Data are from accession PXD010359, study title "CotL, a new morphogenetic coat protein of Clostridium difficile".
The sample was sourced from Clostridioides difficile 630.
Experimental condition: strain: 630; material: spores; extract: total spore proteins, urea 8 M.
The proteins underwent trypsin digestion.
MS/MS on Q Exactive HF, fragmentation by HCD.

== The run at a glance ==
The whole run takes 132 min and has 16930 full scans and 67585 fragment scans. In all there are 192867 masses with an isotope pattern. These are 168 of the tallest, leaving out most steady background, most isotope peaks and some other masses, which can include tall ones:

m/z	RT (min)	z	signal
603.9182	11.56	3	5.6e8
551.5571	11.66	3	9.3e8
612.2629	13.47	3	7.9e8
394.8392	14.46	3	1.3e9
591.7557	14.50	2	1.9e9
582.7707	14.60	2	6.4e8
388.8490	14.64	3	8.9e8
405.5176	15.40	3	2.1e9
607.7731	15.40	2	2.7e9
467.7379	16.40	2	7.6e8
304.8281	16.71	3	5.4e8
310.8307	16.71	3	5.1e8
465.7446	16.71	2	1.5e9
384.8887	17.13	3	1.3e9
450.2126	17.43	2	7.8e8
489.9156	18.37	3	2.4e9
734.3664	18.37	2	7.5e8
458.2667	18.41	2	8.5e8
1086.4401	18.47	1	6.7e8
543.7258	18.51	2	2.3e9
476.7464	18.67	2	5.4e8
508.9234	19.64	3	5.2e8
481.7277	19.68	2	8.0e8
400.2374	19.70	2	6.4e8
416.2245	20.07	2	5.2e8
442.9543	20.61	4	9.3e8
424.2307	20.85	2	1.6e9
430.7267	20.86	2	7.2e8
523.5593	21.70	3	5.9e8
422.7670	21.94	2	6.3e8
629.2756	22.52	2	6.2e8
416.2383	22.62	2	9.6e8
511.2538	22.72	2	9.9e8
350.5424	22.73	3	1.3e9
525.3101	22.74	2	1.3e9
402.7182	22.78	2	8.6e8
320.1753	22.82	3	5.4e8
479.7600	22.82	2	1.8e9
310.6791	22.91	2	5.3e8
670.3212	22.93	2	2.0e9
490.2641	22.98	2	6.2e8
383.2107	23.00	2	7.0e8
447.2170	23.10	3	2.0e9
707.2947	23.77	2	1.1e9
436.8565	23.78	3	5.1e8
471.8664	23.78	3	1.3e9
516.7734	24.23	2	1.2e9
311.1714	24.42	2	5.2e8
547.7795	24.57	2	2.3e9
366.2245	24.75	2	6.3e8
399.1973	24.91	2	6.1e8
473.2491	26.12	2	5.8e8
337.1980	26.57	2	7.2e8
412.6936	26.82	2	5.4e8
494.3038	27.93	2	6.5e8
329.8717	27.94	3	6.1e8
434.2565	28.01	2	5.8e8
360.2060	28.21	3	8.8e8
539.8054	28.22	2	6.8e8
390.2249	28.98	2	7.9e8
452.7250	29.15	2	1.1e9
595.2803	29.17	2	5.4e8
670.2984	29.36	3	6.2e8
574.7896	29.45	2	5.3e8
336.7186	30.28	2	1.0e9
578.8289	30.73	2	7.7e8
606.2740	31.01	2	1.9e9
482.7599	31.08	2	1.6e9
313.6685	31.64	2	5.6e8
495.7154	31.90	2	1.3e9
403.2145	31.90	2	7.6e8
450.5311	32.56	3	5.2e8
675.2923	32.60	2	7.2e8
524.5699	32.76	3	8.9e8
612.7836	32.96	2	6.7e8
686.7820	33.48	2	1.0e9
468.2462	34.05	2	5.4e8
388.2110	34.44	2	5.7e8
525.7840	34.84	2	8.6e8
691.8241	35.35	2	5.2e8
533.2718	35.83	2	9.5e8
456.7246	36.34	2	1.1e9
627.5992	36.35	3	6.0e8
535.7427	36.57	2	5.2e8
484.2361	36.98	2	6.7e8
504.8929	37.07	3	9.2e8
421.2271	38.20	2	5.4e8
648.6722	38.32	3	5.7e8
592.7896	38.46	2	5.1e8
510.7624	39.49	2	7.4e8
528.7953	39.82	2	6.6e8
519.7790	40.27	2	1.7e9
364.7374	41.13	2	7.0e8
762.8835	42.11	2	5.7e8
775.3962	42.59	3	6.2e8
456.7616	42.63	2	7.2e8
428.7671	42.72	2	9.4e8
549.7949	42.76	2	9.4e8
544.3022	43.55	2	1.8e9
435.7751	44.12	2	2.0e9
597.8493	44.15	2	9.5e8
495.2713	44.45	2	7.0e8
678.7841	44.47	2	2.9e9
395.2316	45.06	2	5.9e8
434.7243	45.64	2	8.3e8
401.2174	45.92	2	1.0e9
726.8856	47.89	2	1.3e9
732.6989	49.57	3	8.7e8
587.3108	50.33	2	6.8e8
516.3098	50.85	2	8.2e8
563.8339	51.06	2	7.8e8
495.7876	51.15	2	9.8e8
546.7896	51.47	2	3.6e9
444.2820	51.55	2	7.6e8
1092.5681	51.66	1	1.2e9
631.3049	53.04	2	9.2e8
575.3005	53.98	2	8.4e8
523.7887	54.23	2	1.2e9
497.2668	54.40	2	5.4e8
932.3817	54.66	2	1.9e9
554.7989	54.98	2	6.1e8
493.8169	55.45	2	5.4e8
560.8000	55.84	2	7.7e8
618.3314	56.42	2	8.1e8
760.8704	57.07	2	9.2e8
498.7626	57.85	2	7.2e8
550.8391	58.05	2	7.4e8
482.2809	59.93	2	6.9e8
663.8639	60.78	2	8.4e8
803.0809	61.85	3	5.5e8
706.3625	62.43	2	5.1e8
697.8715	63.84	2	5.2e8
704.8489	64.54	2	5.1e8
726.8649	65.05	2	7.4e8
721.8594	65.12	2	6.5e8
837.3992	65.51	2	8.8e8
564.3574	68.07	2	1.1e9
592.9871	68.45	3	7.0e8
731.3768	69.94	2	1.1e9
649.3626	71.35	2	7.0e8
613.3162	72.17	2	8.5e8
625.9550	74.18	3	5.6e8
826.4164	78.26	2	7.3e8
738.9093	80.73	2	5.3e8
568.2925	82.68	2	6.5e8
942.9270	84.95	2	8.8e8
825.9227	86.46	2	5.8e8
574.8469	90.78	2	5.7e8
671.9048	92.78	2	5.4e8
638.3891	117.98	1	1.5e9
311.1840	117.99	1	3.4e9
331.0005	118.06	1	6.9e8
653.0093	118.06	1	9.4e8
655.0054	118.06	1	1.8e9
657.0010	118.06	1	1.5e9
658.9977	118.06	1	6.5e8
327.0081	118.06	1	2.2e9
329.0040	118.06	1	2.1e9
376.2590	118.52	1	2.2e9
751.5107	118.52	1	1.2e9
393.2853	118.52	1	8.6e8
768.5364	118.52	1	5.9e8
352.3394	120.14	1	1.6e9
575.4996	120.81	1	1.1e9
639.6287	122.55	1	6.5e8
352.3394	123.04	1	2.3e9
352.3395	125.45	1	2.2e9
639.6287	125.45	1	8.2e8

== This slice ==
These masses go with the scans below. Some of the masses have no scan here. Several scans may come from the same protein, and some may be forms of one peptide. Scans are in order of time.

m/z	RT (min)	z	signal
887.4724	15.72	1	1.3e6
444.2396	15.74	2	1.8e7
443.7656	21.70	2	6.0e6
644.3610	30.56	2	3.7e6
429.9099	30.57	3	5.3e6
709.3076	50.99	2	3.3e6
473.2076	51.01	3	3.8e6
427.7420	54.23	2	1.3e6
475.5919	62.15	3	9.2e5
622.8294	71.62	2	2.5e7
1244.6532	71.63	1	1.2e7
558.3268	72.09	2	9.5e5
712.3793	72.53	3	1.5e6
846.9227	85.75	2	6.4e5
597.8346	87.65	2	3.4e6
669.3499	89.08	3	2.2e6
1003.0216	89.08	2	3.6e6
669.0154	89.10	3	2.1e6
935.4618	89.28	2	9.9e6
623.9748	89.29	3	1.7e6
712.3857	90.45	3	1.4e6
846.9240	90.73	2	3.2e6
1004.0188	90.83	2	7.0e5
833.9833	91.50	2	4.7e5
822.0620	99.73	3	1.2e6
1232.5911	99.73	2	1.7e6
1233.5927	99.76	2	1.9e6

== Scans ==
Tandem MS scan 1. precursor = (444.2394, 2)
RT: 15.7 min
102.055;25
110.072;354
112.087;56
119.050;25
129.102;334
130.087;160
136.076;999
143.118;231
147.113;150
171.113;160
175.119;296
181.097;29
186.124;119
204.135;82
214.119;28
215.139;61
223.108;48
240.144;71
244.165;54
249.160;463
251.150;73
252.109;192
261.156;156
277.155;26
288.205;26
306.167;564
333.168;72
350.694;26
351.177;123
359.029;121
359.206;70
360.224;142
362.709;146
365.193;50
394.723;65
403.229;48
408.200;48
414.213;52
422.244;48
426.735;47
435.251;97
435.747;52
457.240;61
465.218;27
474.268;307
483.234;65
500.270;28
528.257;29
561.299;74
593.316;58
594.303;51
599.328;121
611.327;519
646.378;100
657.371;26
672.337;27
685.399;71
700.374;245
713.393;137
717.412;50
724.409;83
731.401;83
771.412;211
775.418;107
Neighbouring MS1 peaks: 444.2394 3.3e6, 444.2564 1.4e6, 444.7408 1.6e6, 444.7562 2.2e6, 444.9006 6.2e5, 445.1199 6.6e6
Rank 1: YLHNVGGK
Confidence: high
Peaks accounted for: {"imm. H": 110.07, "y1-H2O": 129.10, "y1-NH3": 130.09, "imm. Y": 136.08, "y1": 147.11, "y2-H2O": 186.12, "y2": 204.14, "NV internal": 214.12, "a2": 249.16, "LH internal": 251.15, "HN internal": 252.11, "y3": 261.16, "b2": 277.16, "y6++": 306.17, "HNV internal": 351.18, "y4": 360.22, "y7++": 362.71, "LHN internal": 365.19, "HNVG internal": 408.20, "b3": 414.21, "y5-NH3": 457.24, "y5": 474.27, "b4": 528.26, "y6-NH3": 594.30, "y6": 611.33, "y7": 724.41}

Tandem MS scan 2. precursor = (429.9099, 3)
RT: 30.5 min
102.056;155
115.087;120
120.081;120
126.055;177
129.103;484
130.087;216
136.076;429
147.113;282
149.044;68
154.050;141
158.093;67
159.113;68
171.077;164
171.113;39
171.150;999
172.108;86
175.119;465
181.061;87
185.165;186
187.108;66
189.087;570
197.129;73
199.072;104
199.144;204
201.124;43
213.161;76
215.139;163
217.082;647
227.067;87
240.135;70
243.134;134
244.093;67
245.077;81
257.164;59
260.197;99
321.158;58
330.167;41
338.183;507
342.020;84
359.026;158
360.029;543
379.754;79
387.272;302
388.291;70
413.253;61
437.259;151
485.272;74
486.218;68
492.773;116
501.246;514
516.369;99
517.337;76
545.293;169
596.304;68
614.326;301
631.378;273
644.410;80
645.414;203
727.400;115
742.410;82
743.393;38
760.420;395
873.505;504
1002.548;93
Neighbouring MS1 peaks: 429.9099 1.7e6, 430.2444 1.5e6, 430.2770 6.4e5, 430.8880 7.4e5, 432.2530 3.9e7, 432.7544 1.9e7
Rank 1: VVSELENEKIK
Confidence: high
Peaks accounted for: {"imm. E": 102.06, "y1-H2O": 129.10, "y1-NH3": 130.09, "y1": 147.11, "a2": 171.15, "b2": 199.14, "y2": 260.20, "SEL internal": 330.17, "y3": 388.29, "y7++": 437.26, "NEKI internal": 485.27, "ELEN internal": 486.22, "y8-H2O++": 492.77, "y4": 517.34, "y9++": 545.29, "y5": 631.38, "y6-H2O": 742.41, "y6-NH3": 743.39, "y6": 760.42, "y7": 873.51, "y8": 1002.55}

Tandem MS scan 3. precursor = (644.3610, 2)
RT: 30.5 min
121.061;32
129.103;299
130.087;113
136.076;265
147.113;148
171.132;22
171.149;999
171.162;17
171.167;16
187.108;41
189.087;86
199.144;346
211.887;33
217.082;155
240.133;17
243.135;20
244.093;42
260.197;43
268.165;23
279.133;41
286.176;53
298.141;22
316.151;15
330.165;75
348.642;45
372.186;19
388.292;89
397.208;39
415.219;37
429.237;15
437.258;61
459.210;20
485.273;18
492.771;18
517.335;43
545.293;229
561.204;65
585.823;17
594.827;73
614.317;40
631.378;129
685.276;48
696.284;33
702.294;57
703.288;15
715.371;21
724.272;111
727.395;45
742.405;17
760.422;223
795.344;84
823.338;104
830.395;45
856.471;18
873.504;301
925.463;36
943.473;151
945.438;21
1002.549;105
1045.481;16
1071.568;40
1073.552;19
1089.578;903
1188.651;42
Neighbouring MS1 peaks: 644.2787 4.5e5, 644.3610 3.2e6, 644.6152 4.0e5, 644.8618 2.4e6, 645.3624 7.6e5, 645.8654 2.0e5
The same neutral mass as scan 2, at another charge and at about the same time. The peaks in common include scan 2's y3, y4, y5, y6, y7, y7++, y8 and y9++.
Rank 1: VVSELENEKIK
Confidence: high
Peaks accounted for: {"y1-H2O": 129.10, "y1-NH3": 130.09, "y1": 147.11, "a2": 171.15, "VS internal": 187.11, "SE-CO internal": 189.09, "b2": 199.14, "SE internal": 217.08, "EL internal": 243.14, "EN internal": 244.09, "y2": 260.20, "b3-H2O": 268.17, "b3": 286.18, "VSE-H2O internal": 298.14, "VSE internal": 316.15, "SEL internal": 330.17, "NEK internal": 372.19, "y3": 388.29, "b4-H2O": 397.21, "b4": 415.22, "VSEL internal": 429.24, "y7++": 437.26, "SELE internal": 459.21, "NEKI internal": 485.27, "y8-H2O++": 492.77, "y4": 517.34, "y9++": 545.29, "y10-H2O++": 585.82, "y10++": 594.83, "y5": 631.38, "y6-H2O": 742.41, "y6": 760.42, "y7-NH3": 856.47, "y7": 873.50, "y8": 1002.55, "y9-H2O": 1071.57, "y9": 1089.58, "y10": 1188.65}

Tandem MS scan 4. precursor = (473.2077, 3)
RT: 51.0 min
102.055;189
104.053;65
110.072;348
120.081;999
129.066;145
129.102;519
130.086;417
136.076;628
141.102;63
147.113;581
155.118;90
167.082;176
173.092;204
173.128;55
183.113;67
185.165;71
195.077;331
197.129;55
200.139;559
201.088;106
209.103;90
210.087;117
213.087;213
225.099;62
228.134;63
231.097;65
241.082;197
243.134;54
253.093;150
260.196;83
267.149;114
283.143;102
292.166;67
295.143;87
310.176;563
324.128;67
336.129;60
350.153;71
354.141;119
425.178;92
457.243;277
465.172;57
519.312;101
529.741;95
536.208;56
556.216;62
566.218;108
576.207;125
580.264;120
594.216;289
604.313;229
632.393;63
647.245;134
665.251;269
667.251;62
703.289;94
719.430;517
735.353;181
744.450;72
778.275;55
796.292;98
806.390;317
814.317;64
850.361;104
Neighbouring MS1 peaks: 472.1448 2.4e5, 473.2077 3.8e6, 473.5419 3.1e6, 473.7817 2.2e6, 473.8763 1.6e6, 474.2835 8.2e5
Rank 1: EETDHAMFFYK
Confidence: high
Peaks accounted for: {"a1": 102.06, "imm. M": 104.05, "imm. H": 110.07, "imm. F": 120.08, "y1-H2O": 129.10, "y1-NH3": 130.09, "imm. Y": 136.08, "y1": 147.11, "HA internal": 209.10, "DH-CO internal": 225.10, "a2": 231.10, "b2-H2O": 241.08, "DH internal": 253.09, "FF-CO internal": 267.15, "y2-H2O": 292.17, "FF internal": 295.14, "y2": 310.18, "DHA internal": 324.13, "TDH-H2O internal": 336.13, "AMF internal": 350.15, "TDH internal": 354.14, "TDHA internal": 425.18, "y3": 457.24, "y8++": 529.74, "y9++": 580.26, "b5-H2O": 594.22, "y4": 604.31, "b6-H2O": 665.25, "y5": 735.35, "b7-H2O": 796.29, "y6": 806.39}

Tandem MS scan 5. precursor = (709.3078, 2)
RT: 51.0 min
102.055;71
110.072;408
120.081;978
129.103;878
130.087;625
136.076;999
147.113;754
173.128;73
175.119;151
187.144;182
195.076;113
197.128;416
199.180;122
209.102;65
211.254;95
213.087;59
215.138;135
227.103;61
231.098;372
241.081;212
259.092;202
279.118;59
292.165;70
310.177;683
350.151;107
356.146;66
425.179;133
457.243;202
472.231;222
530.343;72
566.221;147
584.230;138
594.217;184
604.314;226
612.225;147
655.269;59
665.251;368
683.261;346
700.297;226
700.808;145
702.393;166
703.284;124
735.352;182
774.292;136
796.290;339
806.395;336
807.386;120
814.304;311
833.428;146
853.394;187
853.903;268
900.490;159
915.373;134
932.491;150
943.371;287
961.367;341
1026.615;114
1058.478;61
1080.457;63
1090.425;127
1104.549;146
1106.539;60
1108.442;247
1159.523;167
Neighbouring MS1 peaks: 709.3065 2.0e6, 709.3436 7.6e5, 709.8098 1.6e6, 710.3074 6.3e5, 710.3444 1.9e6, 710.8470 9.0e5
Same neutral mass as scan 4, at another charge and at about the same time. Shared peaks include that scan's y1, y2, y3, y4, y5 and y6.
Rank 1: EETDHAMFFYK
Confidence: high
Peaks accounted for: {"a1": 102.06, "imm. H": 110.07, "imm. F": 120.08, "y1-H2O": 129.10, "y1-NH3": 130.09, "imm. Y": 136.08, "y1": 147.11, "HA internal": 209.10, "a2": 231.10, "b2-H2O": 241.08, "b2": 259.09, "MF internal": 279.12, "y2-H2O": 292.17, "y2": 310.18, "AMF internal": 350.15, "TDHA internal": 425.18, "y3": 457.24, "y7++": 472.23, "a5": 584.23, "b5-H2O": 594.22, "y4": 604.31, "b5": 612.23, "a6": 655.27, "b6-H2O": 665.25, "b6": 683.26, "prec-H2O++": 700.30, "prec-NH3++": 700.81, "y5": 735.35, "b7-H2O": 796.29, "y6": 806.40, "b7": 814.30, "b8-H2O": 943.37, "b8": 961.37, "y8": 1058.48, "b9-H2O": 1090.43, "b9": 1108.44, "y9": 1159.52}

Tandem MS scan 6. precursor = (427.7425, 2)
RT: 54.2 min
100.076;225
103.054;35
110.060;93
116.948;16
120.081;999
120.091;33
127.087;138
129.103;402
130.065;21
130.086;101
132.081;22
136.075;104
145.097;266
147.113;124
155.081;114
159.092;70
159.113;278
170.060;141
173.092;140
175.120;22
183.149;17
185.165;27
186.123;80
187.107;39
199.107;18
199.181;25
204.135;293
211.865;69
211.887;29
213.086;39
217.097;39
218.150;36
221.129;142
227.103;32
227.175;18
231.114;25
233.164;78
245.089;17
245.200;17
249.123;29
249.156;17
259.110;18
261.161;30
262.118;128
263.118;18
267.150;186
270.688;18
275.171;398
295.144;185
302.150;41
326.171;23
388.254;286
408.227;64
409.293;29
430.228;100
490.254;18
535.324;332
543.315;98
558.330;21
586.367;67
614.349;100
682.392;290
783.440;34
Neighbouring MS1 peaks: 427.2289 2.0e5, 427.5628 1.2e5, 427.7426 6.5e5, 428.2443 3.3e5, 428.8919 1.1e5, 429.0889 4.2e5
Rank 1: ATFFIAGK
Confidence: high
Peaks accounted for: {"imm. F": 120.08, "y1-H2O": 129.10, "y1-NH3": 130.09, "a2": 145.10, "y1": 147.11, "b2-H2O": 155.08, "b2": 173.09, "y2-H2O": 186.12, "y2-NH3": 187.11, "y2": 204.14, "TF-CO internal": 221.13, "TF-H2O internal": 231.11, "FI-CO internal": 233.16, "TF internal": 249.12, "FI internal": 261.16, "FF-CO internal": 267.15, "y3": 275.17, "FF internal": 295.14, "b3-H2O": 302.15, "y4": 388.25, "FFI internal": 408.23, "y5": 535.32, "y6": 682.39, "y7": 783.44}

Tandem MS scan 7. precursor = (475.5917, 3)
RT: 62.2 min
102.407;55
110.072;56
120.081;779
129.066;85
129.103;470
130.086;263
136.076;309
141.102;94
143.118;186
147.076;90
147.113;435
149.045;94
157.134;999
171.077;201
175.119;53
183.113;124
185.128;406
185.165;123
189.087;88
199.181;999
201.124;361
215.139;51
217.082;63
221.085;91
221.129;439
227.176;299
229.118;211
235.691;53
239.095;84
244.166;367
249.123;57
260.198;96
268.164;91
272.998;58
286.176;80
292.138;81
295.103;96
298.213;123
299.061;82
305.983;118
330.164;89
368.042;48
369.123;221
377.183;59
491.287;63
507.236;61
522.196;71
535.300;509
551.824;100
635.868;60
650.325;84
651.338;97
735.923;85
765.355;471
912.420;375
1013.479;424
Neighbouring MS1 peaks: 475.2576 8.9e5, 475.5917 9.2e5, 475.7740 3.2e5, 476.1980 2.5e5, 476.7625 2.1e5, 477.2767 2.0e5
Rank 1: LIAITFDDGPHPK as its M+1 isotope
Confidence: high
Peaks accounted for: {"imm. H": 110.07, "imm. F": 120.08, "y1-H2O": 129.10, "y1-NH3": 130.09, "y1": 147.11, "IA-CO internal": 157.13, "IA internal": 185.13, "a2": 199.18, "IT internal": 215.14, "TF-CO internal": 221.13, "b2": 227.18, "y2": 244.17, "TF internal": 249.12, "AIT-H2O internal": 268.16, "AIT internal": 286.18, "GPH internal": 292.14, "b3": 298.21, "y9++": 507.24, "y5": 535.30, "y6": 650.33, "y7": 765.36, "y8": 912.42, "y9": 1013.48}

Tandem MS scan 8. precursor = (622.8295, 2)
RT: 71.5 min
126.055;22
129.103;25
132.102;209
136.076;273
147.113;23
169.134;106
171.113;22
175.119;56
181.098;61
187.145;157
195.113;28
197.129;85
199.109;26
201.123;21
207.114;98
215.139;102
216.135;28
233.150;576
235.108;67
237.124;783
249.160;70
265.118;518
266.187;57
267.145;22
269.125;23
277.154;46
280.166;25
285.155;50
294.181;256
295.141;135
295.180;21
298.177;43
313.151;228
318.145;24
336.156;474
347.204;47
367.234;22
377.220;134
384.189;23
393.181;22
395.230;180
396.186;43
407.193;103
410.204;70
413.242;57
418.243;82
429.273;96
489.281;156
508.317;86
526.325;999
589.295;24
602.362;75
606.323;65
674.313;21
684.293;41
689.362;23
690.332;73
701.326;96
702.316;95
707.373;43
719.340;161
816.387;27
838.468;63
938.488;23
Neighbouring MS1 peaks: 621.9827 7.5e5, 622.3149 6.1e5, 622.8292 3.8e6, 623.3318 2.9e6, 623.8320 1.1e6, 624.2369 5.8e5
Rank 1: TYAAPTNPPVTI
Confidence: high
Peaks accounted for: {"y1": 132.10, "imm. Y": 136.08, "PV-CO internal": 169.13, "PT-CO internal": 171.11, "PT-H2O internal": 181.10, "PP internal": 195.11, "PV internal": 197.13, "PT internal": 199.11, "VT internal": 201.12, "YA-CO internal": 207.11, "y2-H2O": 215.14, "y2": 233.15, "YA internal": 235.11, "a2": 237.12, "b2": 265.12, "PVT-H2O internal": 280.17, "PPV internal": 294.18, "PTN-H2O internal": 295.14, "PVT internal": 298.18, "PTN internal": 313.15, "b3-H2O": 318.15, "b3": 336.16, "APTN internal": 384.19, "PPVT internal": 395.23, "b4": 407.19, "PTNP internal": 410.20, "y4": 429.27, "y5-H2O": 508.32, "y5": 526.33, "PTNPPV internal": 606.32, "b7-H2O": 701.33, "b7-NH3": 702.32, "b7": 719.34, "b8": 816.39, "y8": 838.47}

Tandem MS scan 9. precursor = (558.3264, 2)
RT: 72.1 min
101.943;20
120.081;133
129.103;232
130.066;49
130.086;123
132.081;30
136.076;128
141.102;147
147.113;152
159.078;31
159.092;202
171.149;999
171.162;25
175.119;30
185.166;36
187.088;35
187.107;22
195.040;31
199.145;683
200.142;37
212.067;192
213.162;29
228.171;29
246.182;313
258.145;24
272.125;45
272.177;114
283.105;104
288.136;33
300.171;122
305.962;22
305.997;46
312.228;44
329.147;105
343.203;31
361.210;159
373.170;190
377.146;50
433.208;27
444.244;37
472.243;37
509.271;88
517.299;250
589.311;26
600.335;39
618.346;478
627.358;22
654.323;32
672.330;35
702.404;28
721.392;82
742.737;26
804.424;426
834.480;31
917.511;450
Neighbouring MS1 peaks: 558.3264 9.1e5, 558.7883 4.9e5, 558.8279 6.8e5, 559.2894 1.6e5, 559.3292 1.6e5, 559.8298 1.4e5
Rank 1: VVLWTGVDVK
Confidence: high
Peaks accounted for: {"y1-H2O": 129.10, "y1-NH3": 130.09, "y1": 147.11, "TG internal": 159.08, "imm. W": 159.09, "a2": 171.15, "VL-CO internal": 185.17, "b2": 199.15, "VL internal": 213.16, "y2-H2O": 228.17, "y2": 246.18, "TGV internal": 258.15, "GVD internal": 272.13, "LW-CO internal": 272.18, "WT internal": 288.14, "LW internal": 300.17, "b3": 312.23, "y3": 361.21, "TGVD internal": 373.17, "y5": 517.30, "y6-H2O": 600.34, "y6": 618.35, "y7": 804.42, "y8": 917.51}

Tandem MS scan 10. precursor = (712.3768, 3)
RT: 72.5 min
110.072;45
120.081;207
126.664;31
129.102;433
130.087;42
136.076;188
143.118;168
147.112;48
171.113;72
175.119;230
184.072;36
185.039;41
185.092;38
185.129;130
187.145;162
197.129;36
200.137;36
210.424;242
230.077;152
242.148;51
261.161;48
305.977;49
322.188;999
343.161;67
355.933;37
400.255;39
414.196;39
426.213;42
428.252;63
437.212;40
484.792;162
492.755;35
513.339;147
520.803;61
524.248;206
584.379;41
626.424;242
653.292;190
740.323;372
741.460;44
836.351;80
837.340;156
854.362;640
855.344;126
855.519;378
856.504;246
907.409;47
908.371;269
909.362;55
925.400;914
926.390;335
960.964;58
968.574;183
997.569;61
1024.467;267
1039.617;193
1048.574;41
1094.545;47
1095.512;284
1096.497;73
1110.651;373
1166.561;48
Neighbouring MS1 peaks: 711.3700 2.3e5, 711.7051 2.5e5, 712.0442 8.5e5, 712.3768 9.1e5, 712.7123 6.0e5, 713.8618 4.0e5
Rank 1: KVTALIN(deam)NLAAVANSESDFR as its M+1 isotope
Confidence: medium
Runners-up: KVTALINN(deam)LAAVANSESDFR as its M+1 isotope (very low)
Fragments explained for the first candidate: {"imm. F": 120.08, "AV-CO internal": 143.12, "AV internal": 171.11, "y1": 175.12, "AL internal": 185.13, "N(deam)N internal": 230.08, "AAV internal": 242.15, "y2": 322.19, "IN(deam)N internal": 343.16, "b4": 400.26, "N(deam)NLA internal": 414.20, "b8++": 428.25, "y3": 437.21, "b9++": 484.79, "b5": 513.34, "y4": 524.25, "b6": 626.42, "y5": 653.29, "y6": 740.32, "b7": 741.46, "y7-H2O": 836.35, "y7-NH3": 837.34, "y7": 854.36, "y8-NH3": 908.37, "y8": 925.40, "b9": 968.57, "y9": 1024.47, "b10": 1039.62, "y10": 1095.51, "b11": 1110.65, "y11": 1166.56}

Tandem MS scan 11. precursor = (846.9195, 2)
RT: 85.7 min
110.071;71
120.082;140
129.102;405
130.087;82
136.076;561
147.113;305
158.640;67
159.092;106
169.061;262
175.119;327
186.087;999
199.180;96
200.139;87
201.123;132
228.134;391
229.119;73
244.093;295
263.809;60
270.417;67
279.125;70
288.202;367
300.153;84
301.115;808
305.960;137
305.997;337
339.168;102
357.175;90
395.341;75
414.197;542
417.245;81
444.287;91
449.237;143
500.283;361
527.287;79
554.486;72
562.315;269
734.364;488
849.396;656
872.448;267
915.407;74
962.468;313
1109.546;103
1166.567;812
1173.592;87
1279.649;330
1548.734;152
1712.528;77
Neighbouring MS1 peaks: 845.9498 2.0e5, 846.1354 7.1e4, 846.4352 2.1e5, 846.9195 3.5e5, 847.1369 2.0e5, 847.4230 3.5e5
Rank 1: NADIIGFLDGDLGSSAK
Confidence: fairly high
Peaks accounted for: {"imm. F": 120.08, "y1-H2O": 129.10, "y1-NH3": 130.09, "y1": 147.11, "b2-NH3": 169.06, "b2": 186.09, "y2-H2O": 200.14, "y2-NH3": 201.12, "DI internal": 229.12, "ADI internal": 300.15, "b3": 301.12, "b4": 414.20, "y5": 449.24, "b5": 527.29, "y6": 562.32, "y8": 734.36, "y9": 849.40, "y10": 962.47, "y11": 1109.55, "y12": 1166.57, "y13": 1279.65}

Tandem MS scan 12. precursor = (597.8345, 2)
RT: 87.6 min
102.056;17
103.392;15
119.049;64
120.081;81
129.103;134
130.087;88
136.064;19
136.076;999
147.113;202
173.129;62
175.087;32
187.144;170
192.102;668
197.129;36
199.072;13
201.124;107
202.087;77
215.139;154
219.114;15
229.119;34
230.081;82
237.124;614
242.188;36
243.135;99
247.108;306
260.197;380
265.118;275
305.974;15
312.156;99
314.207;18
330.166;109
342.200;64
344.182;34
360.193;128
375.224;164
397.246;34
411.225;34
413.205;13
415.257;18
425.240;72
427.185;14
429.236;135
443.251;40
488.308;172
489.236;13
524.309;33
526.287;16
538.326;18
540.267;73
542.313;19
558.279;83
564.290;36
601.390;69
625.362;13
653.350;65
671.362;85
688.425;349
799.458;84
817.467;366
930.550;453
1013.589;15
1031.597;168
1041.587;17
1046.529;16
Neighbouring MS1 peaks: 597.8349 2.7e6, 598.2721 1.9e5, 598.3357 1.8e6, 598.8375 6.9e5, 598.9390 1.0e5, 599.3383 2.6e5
Rank 1: YTLESILDIK
Confidence: high
Peaks accounted for: {"imm. E": 102.06, "y1-H2O": 129.10, "y1-NH3": 130.09, "imm. Y": 136.08, "y1": 147.11, "SI-CO internal": 173.13, "TL-CO internal": 187.14, "TL-H2O internal": 197.13, "SI internal": 201.12, "TL internal": 215.14, "LD internal": 229.12, "a2": 237.12, "y2-H2O": 242.19, "LE internal": 243.14, "b2-H2O": 247.11, "y2": 260.20, "b2": 265.12, "LES-H2O internal": 312.16, "SIL internal": 314.21, "LES internal": 330.17, "ILD internal": 342.20, "TLE internal": 344.18, "b3-H2O": 360.19, "y3": 375.22, "SILD internal": 429.24, "LESI internal": 443.25, "y4": 488.31, "b4-H2O": 489.24, "y5": 601.39, "y6": 688.43, "y7-H2O": 799.46, "y7": 817.47, "y8": 930.55, "y9-H2O": 1013.59, "y9": 1031.60}

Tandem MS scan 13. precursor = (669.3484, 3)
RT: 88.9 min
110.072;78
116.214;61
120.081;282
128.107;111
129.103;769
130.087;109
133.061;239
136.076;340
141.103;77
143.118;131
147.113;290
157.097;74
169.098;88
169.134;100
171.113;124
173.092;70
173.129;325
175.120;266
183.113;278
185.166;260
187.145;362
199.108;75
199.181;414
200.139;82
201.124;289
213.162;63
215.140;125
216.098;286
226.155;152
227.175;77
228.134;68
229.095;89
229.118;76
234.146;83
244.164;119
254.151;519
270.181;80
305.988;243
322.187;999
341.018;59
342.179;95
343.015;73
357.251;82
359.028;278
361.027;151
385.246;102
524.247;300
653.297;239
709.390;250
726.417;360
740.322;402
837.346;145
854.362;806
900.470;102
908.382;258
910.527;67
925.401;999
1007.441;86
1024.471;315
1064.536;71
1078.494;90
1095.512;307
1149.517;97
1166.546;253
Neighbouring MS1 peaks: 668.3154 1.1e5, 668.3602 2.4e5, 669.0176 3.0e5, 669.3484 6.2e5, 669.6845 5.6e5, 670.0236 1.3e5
Rank 1: VTALINNLAAVANSESDFR as its M+1 isotope
Confidence: high
Peaks accounted for: {"imm. F": 120.08, "AV-CO internal": 143.12, "AV internal": 171.11, "TA internal": 173.09, "a2": 173.13, "y1": 175.12, "b2-H2O": 183.11, "LI-CO internal": 199.18, "IN-CO internal": 200.14, "b2": 201.12, "LI internal": 227.18, "IN internal": 228.13, "NN internal": 229.10, "a3": 244.16, "b3-H2O": 254.15, "y2": 322.19, "INN internal": 342.18, "a4": 357.25, "b4": 385.25, "y4": 524.25, "y5": 653.30, "b7-NH3": 709.39, "b7": 726.42, "y6": 740.32, "y7-NH3": 837.35, "y7": 854.36, "y8-NH3": 908.38, "b9": 910.53, "y8": 925.40, "y9-NH3": 1007.44, "y9": 1024.47, "y10-NH3": 1078.49, "y10": 1095.51, "y11-NH3": 1149.52, "y11": 1166.55}

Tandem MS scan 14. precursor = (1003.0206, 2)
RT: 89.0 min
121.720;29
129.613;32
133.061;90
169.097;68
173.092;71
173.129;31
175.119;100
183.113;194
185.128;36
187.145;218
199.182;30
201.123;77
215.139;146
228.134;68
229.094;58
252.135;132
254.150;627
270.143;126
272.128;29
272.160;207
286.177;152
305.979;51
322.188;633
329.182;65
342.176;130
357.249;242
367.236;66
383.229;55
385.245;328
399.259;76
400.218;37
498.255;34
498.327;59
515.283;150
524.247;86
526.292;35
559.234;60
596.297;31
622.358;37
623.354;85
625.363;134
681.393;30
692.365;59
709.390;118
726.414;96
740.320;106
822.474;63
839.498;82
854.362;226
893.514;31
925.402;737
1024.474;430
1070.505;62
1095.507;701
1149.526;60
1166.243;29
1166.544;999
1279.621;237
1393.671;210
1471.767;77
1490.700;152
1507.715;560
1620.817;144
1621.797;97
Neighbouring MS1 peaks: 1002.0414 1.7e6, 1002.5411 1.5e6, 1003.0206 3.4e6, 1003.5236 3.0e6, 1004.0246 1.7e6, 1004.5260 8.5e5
Rank 1: VTALINNLAAVANSESDFR
Confidence: high
Peaks accounted for: {"TA internal": 173.09, "a2": 173.13, "y1": 175.12, "b2-H2O": 183.11, "AL internal": 185.13, "b2": 201.12, "IN internal": 228.13, "NN internal": 229.09, "b3-H2O": 254.15, "b3": 272.16, "TAL internal": 286.18, "y2": 322.19, "INN internal": 342.18, "a4": 357.25, "b4-H2O": 367.24, "b4": 385.25, "TALI internal": 399.26, "b5": 498.33, "y4": 524.25, "b7-NH3": 709.39, "b7": 726.41, "y6": 740.32, "b8-NH3": 822.47, "b8": 839.50, "y7": 854.36, "b9-NH3": 893.51, "y8": 925.40, "y9": 1024.47, "y10": 1095.51, "y11-NH3": 1149.53, "y11": 1166.54, "y12": 1279.62, "y13": 1393.67, "y14-NH3": 1490.70, "y14": 1507.72}

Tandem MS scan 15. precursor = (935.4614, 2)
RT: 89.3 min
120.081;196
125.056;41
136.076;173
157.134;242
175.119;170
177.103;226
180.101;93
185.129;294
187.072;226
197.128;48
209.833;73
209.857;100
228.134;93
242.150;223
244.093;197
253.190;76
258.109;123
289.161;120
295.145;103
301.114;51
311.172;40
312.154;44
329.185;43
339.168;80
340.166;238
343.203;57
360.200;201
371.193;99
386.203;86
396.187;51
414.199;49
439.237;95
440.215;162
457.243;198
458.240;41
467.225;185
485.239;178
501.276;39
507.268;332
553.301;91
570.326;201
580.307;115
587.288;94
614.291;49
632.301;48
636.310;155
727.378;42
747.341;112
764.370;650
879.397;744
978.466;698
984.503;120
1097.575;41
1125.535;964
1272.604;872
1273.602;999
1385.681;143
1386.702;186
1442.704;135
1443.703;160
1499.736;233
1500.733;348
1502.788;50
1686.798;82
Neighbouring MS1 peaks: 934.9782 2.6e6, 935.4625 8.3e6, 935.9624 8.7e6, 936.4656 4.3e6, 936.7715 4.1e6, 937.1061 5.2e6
Rank 1: LAGEGGLFFVDQEFANR
Confidence: high
Peaks accounted for: {"imm. F": 120.08, "a2": 157.13, "y1": 175.12, "b2": 185.13, "GE internal": 187.07, "GGL internal": 228.13, "b3": 242.15, "DQ internal": 244.09, "QE internal": 258.11, "y2": 289.16, "FF internal": 295.15, "GEGG internal": 301.11, "y3": 360.20, "b4": 371.19, "a6": 457.24, "b6-H2O": 467.23, "b6": 485.24, "y4": 507.27, "b7-H2O": 580.31, "y5": 636.31, "b8-H2O": 727.38, "y6-NH3": 747.34, "y6": 764.37, "y7": 879.40, "y8": 978.47, "y9": 1125.54, "y10": 1272.60, "y10 M+1": 1273.60, "y11": 1385.68, "y12": 1442.70, "y12 M+1": 1443.70, "y13": 1499.74, "y13 M+1": 1500.73}

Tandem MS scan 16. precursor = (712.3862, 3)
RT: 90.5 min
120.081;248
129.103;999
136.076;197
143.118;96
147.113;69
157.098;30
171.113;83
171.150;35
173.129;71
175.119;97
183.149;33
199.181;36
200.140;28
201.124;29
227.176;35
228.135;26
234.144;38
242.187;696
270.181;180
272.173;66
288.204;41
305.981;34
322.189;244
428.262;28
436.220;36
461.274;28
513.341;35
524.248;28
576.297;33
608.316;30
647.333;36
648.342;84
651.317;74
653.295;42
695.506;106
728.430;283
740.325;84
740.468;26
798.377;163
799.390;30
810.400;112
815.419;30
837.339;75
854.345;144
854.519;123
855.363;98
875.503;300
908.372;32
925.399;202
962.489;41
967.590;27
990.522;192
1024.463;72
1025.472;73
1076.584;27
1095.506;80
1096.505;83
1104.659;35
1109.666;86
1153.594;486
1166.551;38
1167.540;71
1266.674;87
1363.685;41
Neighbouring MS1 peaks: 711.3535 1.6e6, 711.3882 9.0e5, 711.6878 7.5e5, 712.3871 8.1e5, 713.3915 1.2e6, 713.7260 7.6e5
Rank 1: KVTALINNLAAVANSESDFR as its M+2 isotope
Confidence: high
Peaks accounted for: {"imm. F": 120.08, "y1": 175.12, "y2": 322.19, "b5": 513.34, "y4": 524.25, "y5": 653.30, "y6": 740.33, "b7": 740.47, "y7-NH3": 837.34, "b8": 854.52, "y8-NH3": 908.37, "y8": 925.40, "b9": 967.59, "y9": 1024.46, "y9 M+1": 1025.47, "y10": 1095.51, "y10 M+1": 1096.51, "b11": 1109.67, "y11": 1166.55}

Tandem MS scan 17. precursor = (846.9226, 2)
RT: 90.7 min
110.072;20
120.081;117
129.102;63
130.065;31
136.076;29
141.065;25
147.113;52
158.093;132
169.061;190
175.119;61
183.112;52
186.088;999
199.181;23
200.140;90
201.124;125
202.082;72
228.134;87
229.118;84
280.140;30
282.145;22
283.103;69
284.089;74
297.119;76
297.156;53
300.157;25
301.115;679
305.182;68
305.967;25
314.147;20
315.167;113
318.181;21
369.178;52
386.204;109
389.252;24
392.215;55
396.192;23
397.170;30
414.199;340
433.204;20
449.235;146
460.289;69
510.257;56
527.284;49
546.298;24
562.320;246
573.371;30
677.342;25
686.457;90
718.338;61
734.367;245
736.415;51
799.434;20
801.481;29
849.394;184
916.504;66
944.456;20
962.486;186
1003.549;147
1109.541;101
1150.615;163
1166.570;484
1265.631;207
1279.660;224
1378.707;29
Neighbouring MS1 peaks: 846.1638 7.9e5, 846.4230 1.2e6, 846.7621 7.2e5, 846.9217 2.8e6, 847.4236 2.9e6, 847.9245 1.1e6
The same precursor as scan 11, but 5 min later. The peaks in common include scan 11's y5, y6, y8, y9, y10, y11, y12 and y13.
Rank 1: NADIIGFLDGDLGSSAK
Confidence: high
Peaks accounted for: {"imm. F": 120.08, "y1-H2O": 129.10, "y1": 147.11, "a2": 158.09, "b2-NH3": 169.06, "b2": 186.09, "y2-H2O": 200.14, "y2-NH3": 201.12, "DI internal": 229.12, "b3-H2O": 283.10, "b3-NH3": 284.09, "ADI internal": 300.16, "b3": 301.12, "y3": 305.18, "IGF internal": 318.18, "a4": 386.20, "y4": 392.22, "b4-H2O": 396.19, "b4-NH3": 397.17, "b4": 414.20, "y5": 449.24, "b5-NH3": 510.26, "b5": 527.28, "y6": 562.32, "y7": 677.34, "y8": 734.37, "y9": 849.39, "y10": 962.49, "y11": 1109.54, "y12": 1166.57, "y13": 1279.66}

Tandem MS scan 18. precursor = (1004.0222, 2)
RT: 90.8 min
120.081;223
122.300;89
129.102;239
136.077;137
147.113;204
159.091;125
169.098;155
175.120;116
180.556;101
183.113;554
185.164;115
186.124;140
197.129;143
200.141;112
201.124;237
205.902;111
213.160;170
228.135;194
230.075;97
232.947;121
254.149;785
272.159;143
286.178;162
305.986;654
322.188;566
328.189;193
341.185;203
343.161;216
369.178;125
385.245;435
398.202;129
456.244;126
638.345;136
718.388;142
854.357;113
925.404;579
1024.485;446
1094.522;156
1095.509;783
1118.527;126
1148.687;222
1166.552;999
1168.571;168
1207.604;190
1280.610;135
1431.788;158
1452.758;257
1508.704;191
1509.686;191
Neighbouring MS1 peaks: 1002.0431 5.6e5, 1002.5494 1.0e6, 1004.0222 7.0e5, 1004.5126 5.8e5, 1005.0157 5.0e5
Rank 1: VTALIN(deam)NLAAVANSESDFR as its M+1 isotope
Confidence: low
Runners-up: VTALINNLAAVANSESDFR as its M+2 isotope (very low); VTALINN(deam)LAAVANSESDFR as its M+1 isotope (very low)
Fragments explained for the first candidate: {"imm. F": 120.08, "y1": 175.12, "b2-H2O": 183.11, "NL-CO internal": 200.14, "b2": 201.12, "NL internal": 228.14, "b3-H2O": 254.15, "b3": 272.16, "TAL internal": 286.18, "y2": 322.19, "IN(deam)N internal": 343.16, "b4": 385.25, "LIN(deam)N internal": 456.24, "y7": 854.36, "y8": 925.40, "y10": 1095.51, "y11": 1166.55, "y14": 1508.70}

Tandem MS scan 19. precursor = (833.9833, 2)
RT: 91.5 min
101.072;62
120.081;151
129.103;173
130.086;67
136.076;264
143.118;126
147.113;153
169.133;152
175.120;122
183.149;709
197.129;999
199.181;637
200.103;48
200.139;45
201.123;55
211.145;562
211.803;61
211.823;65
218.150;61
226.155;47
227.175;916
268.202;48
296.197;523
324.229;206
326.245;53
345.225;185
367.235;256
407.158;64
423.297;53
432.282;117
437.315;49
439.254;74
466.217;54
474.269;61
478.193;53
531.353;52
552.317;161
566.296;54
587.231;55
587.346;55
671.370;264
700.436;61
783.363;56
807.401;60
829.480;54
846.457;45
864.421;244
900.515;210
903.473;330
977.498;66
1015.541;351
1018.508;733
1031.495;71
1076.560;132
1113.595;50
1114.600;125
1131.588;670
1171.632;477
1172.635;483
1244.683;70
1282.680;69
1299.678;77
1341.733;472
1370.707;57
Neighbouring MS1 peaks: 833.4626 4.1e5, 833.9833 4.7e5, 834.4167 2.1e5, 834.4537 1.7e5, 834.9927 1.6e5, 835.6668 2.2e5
Rank 1: LIVPILN(deam)GEADVTIAK
Confidence: high
Peaks accounted for: {"y1-H2O": 129.10, "y1-NH3": 130.09, "y1": 147.11, "a2": 199.18, "y2-H2O": 200.14, "y2-NH3": 201.12, "y2": 218.15, "b2": 227.18, "PIL internal": 324.23, "b3": 326.25, "b4": 423.30, "y4": 432.28, "PILN(deam) internal": 439.25, "y5": 531.35, "y11++": 566.30, "y13++": 671.37, "y8": 846.46, "y9": 903.47, "y10": 1018.51, "y11-H2O": 1113.60, "y11": 1131.59, "y12": 1244.68, "y13": 1341.73}

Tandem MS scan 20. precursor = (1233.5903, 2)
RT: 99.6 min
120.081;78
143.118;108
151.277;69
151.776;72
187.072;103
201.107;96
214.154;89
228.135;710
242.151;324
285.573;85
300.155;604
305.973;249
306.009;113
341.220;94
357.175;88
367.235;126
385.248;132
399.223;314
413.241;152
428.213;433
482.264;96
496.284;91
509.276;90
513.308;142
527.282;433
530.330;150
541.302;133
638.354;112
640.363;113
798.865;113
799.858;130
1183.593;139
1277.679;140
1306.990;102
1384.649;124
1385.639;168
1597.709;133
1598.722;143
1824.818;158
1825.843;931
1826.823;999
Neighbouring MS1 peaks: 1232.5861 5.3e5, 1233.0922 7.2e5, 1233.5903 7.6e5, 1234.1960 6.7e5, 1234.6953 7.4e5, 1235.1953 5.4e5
Rank 1: VQLDAIPMPDSDFTSAMDILER as its M+2 isotope
Confidence: medium
Runners-up: VQLDAIPMPDADFTSAM(ox)DILER as its M+2 isotope (very low)
Fragments explained for the first candidate: {"imm. F": 120.08, "b2": 228.14, "LDA internal": 300.16, "b3": 341.22, "QLD internal": 357.18, "LDAI internal": 413.24, "QLDA internal": 428.21, "b5-H2O": 509.28, "y4-NH3": 513.31, "b5": 527.28, "y4": 530.33, "b6": 640.36, "y14++": 798.87, "y12": 1384.65, "y16": 1824.82}

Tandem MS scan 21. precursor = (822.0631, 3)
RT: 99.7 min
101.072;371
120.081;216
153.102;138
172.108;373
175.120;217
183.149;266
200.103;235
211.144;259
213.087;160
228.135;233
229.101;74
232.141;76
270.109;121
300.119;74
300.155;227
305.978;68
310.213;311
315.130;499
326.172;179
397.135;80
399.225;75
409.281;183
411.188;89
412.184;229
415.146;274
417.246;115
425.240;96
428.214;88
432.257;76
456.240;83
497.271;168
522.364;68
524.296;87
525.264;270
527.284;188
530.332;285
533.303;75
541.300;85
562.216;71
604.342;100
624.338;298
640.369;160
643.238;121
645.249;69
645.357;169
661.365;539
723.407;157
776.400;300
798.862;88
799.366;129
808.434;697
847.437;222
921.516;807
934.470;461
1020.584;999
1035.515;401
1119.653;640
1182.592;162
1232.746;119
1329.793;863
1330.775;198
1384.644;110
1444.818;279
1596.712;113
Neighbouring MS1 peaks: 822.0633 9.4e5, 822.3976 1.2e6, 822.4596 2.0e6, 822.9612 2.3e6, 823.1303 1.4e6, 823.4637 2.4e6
Rank 1: VQLDAIPMPDSDFTSAMDILER
Confidence: high
Peaks accounted for: {"imm. Q": 101.07, "imm. F": 120.08, "y1": 175.12, "b2": 228.14, "PDS internal": 300.12, "LDA internal": 300.16, "PDSD internal": 415.15, "y3": 417.25, "QLDA internal": 428.21, "b5": 527.28, "y4": 530.33, "PDSDF internal": 562.22, "b6": 640.37, "PMPDSD internal": 643.24, "y5": 645.36, "y6": 776.40, "y14++": 798.86, "y14++ M+1": 799.37, "y7": 847.44, "y8": 934.47, "y9": 1035.52, "y10": 1182.59, "y12": 1384.64, "y14": 1596.71}

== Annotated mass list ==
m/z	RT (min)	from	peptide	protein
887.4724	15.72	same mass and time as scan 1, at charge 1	YLHNVGGK	ftnA
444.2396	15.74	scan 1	YLHNVGGK	ftnA
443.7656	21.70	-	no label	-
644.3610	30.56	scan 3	VVSELENEKIK	Glucosyl-3-phosphoglycerate synthase (Q18B77)
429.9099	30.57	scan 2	VVSELENEKIK	Glucosyl-3-phosphoglycerate synthase (Q18B77)
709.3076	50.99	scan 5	EETDHAMFFYK	ftnA
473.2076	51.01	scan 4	EETDHAMFFYK	ftnA
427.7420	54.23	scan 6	ATFFIAGK	Exported polysaccharide deacetylase (Q18BW4)
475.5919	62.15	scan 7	LIAITFDDGPHPK as its M+1 isotope	Exported polysaccharide deacetylase (Q18BW4)
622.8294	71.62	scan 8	TYAAPTNPPVTI	ftnA
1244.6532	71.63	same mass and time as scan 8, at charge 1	TYAAPTNPPVTI	ftnA
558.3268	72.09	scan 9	VVLWTGVDVK	Exported polysaccharide deacetylase (Q18BW4)
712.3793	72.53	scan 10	KVTALIN(deam)NLAAVANSESDFR as its M+1 isotope (uncertain)	ftnA
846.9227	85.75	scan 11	NADIIGFLDGDLGSSAK	Glucosyl-3-phosphoglycerate synthase (Q18B77)
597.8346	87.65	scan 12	YTLESILDIK	Glucosyl-3-phosphoglycerate synthase (Q18B77)
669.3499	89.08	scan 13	VTALINNLAAVANSESDFR as its M+1 isotope	ftnA
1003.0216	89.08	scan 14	VTALINNLAAVANSESDFR	ftnA
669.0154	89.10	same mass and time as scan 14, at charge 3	VTALINNLAAVANSESDFR	ftnA
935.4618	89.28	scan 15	LAGEGGLFFVDQEFANR	ftnA
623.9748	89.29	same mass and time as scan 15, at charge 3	LAGEGGLFFVDQEFANR	ftnA
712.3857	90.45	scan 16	KVTALINNLAAVANSESDFR as its M+2 isotope	ftnA
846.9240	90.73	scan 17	NADIIGFLDGDLGSSAK	Glucosyl-3-phosphoglycerate synthase (Q18B77)
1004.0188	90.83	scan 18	VTALIN(deam)NLAAVANSESDFR as its M+1 isotope (uncertain)	ftnA
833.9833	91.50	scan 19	LIVPILN(deam)GEADVTIAK	Glucosyl-3-phosphoglycerate synthase (Q18B77)
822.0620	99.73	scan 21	VQLDAIPMPDSDFTSAMDILER	ftnA
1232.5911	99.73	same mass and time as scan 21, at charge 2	VQLDAIPMPDSDFTSAMDILER	ftnA
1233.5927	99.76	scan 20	VQLDAIPMPDSDFTSAMDILER as its M+2 isotope (uncertain)	ftnA, if the peptide is right

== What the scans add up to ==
- Scans 1, 4, 5, 8, 10, 13, 14, 15, 16, 18 and 21: 7 peptides of Ferritin (ftnA, Q185Y2). These scans cover residues 49-89, 96-115 and 143-171 of its 171 residues. Scan 20 may belong here too.
- Scans 2, 3, 11, 12, 17 and 19: 4 peptides of Glucosyl-3-phosphoglycerate synthase (CD630_12170, Q18B77). These scans cover residues 20-29, 48-58, 82-98 and 103-118 of its 230 residues.
- Scans 6, 7 and 9: 3 peptides of Exported polysaccharide deacetylase (CD630_14440, Q18BW4). These scans cover residues 53-65, 81-88 and 170-179 of its 239 residues.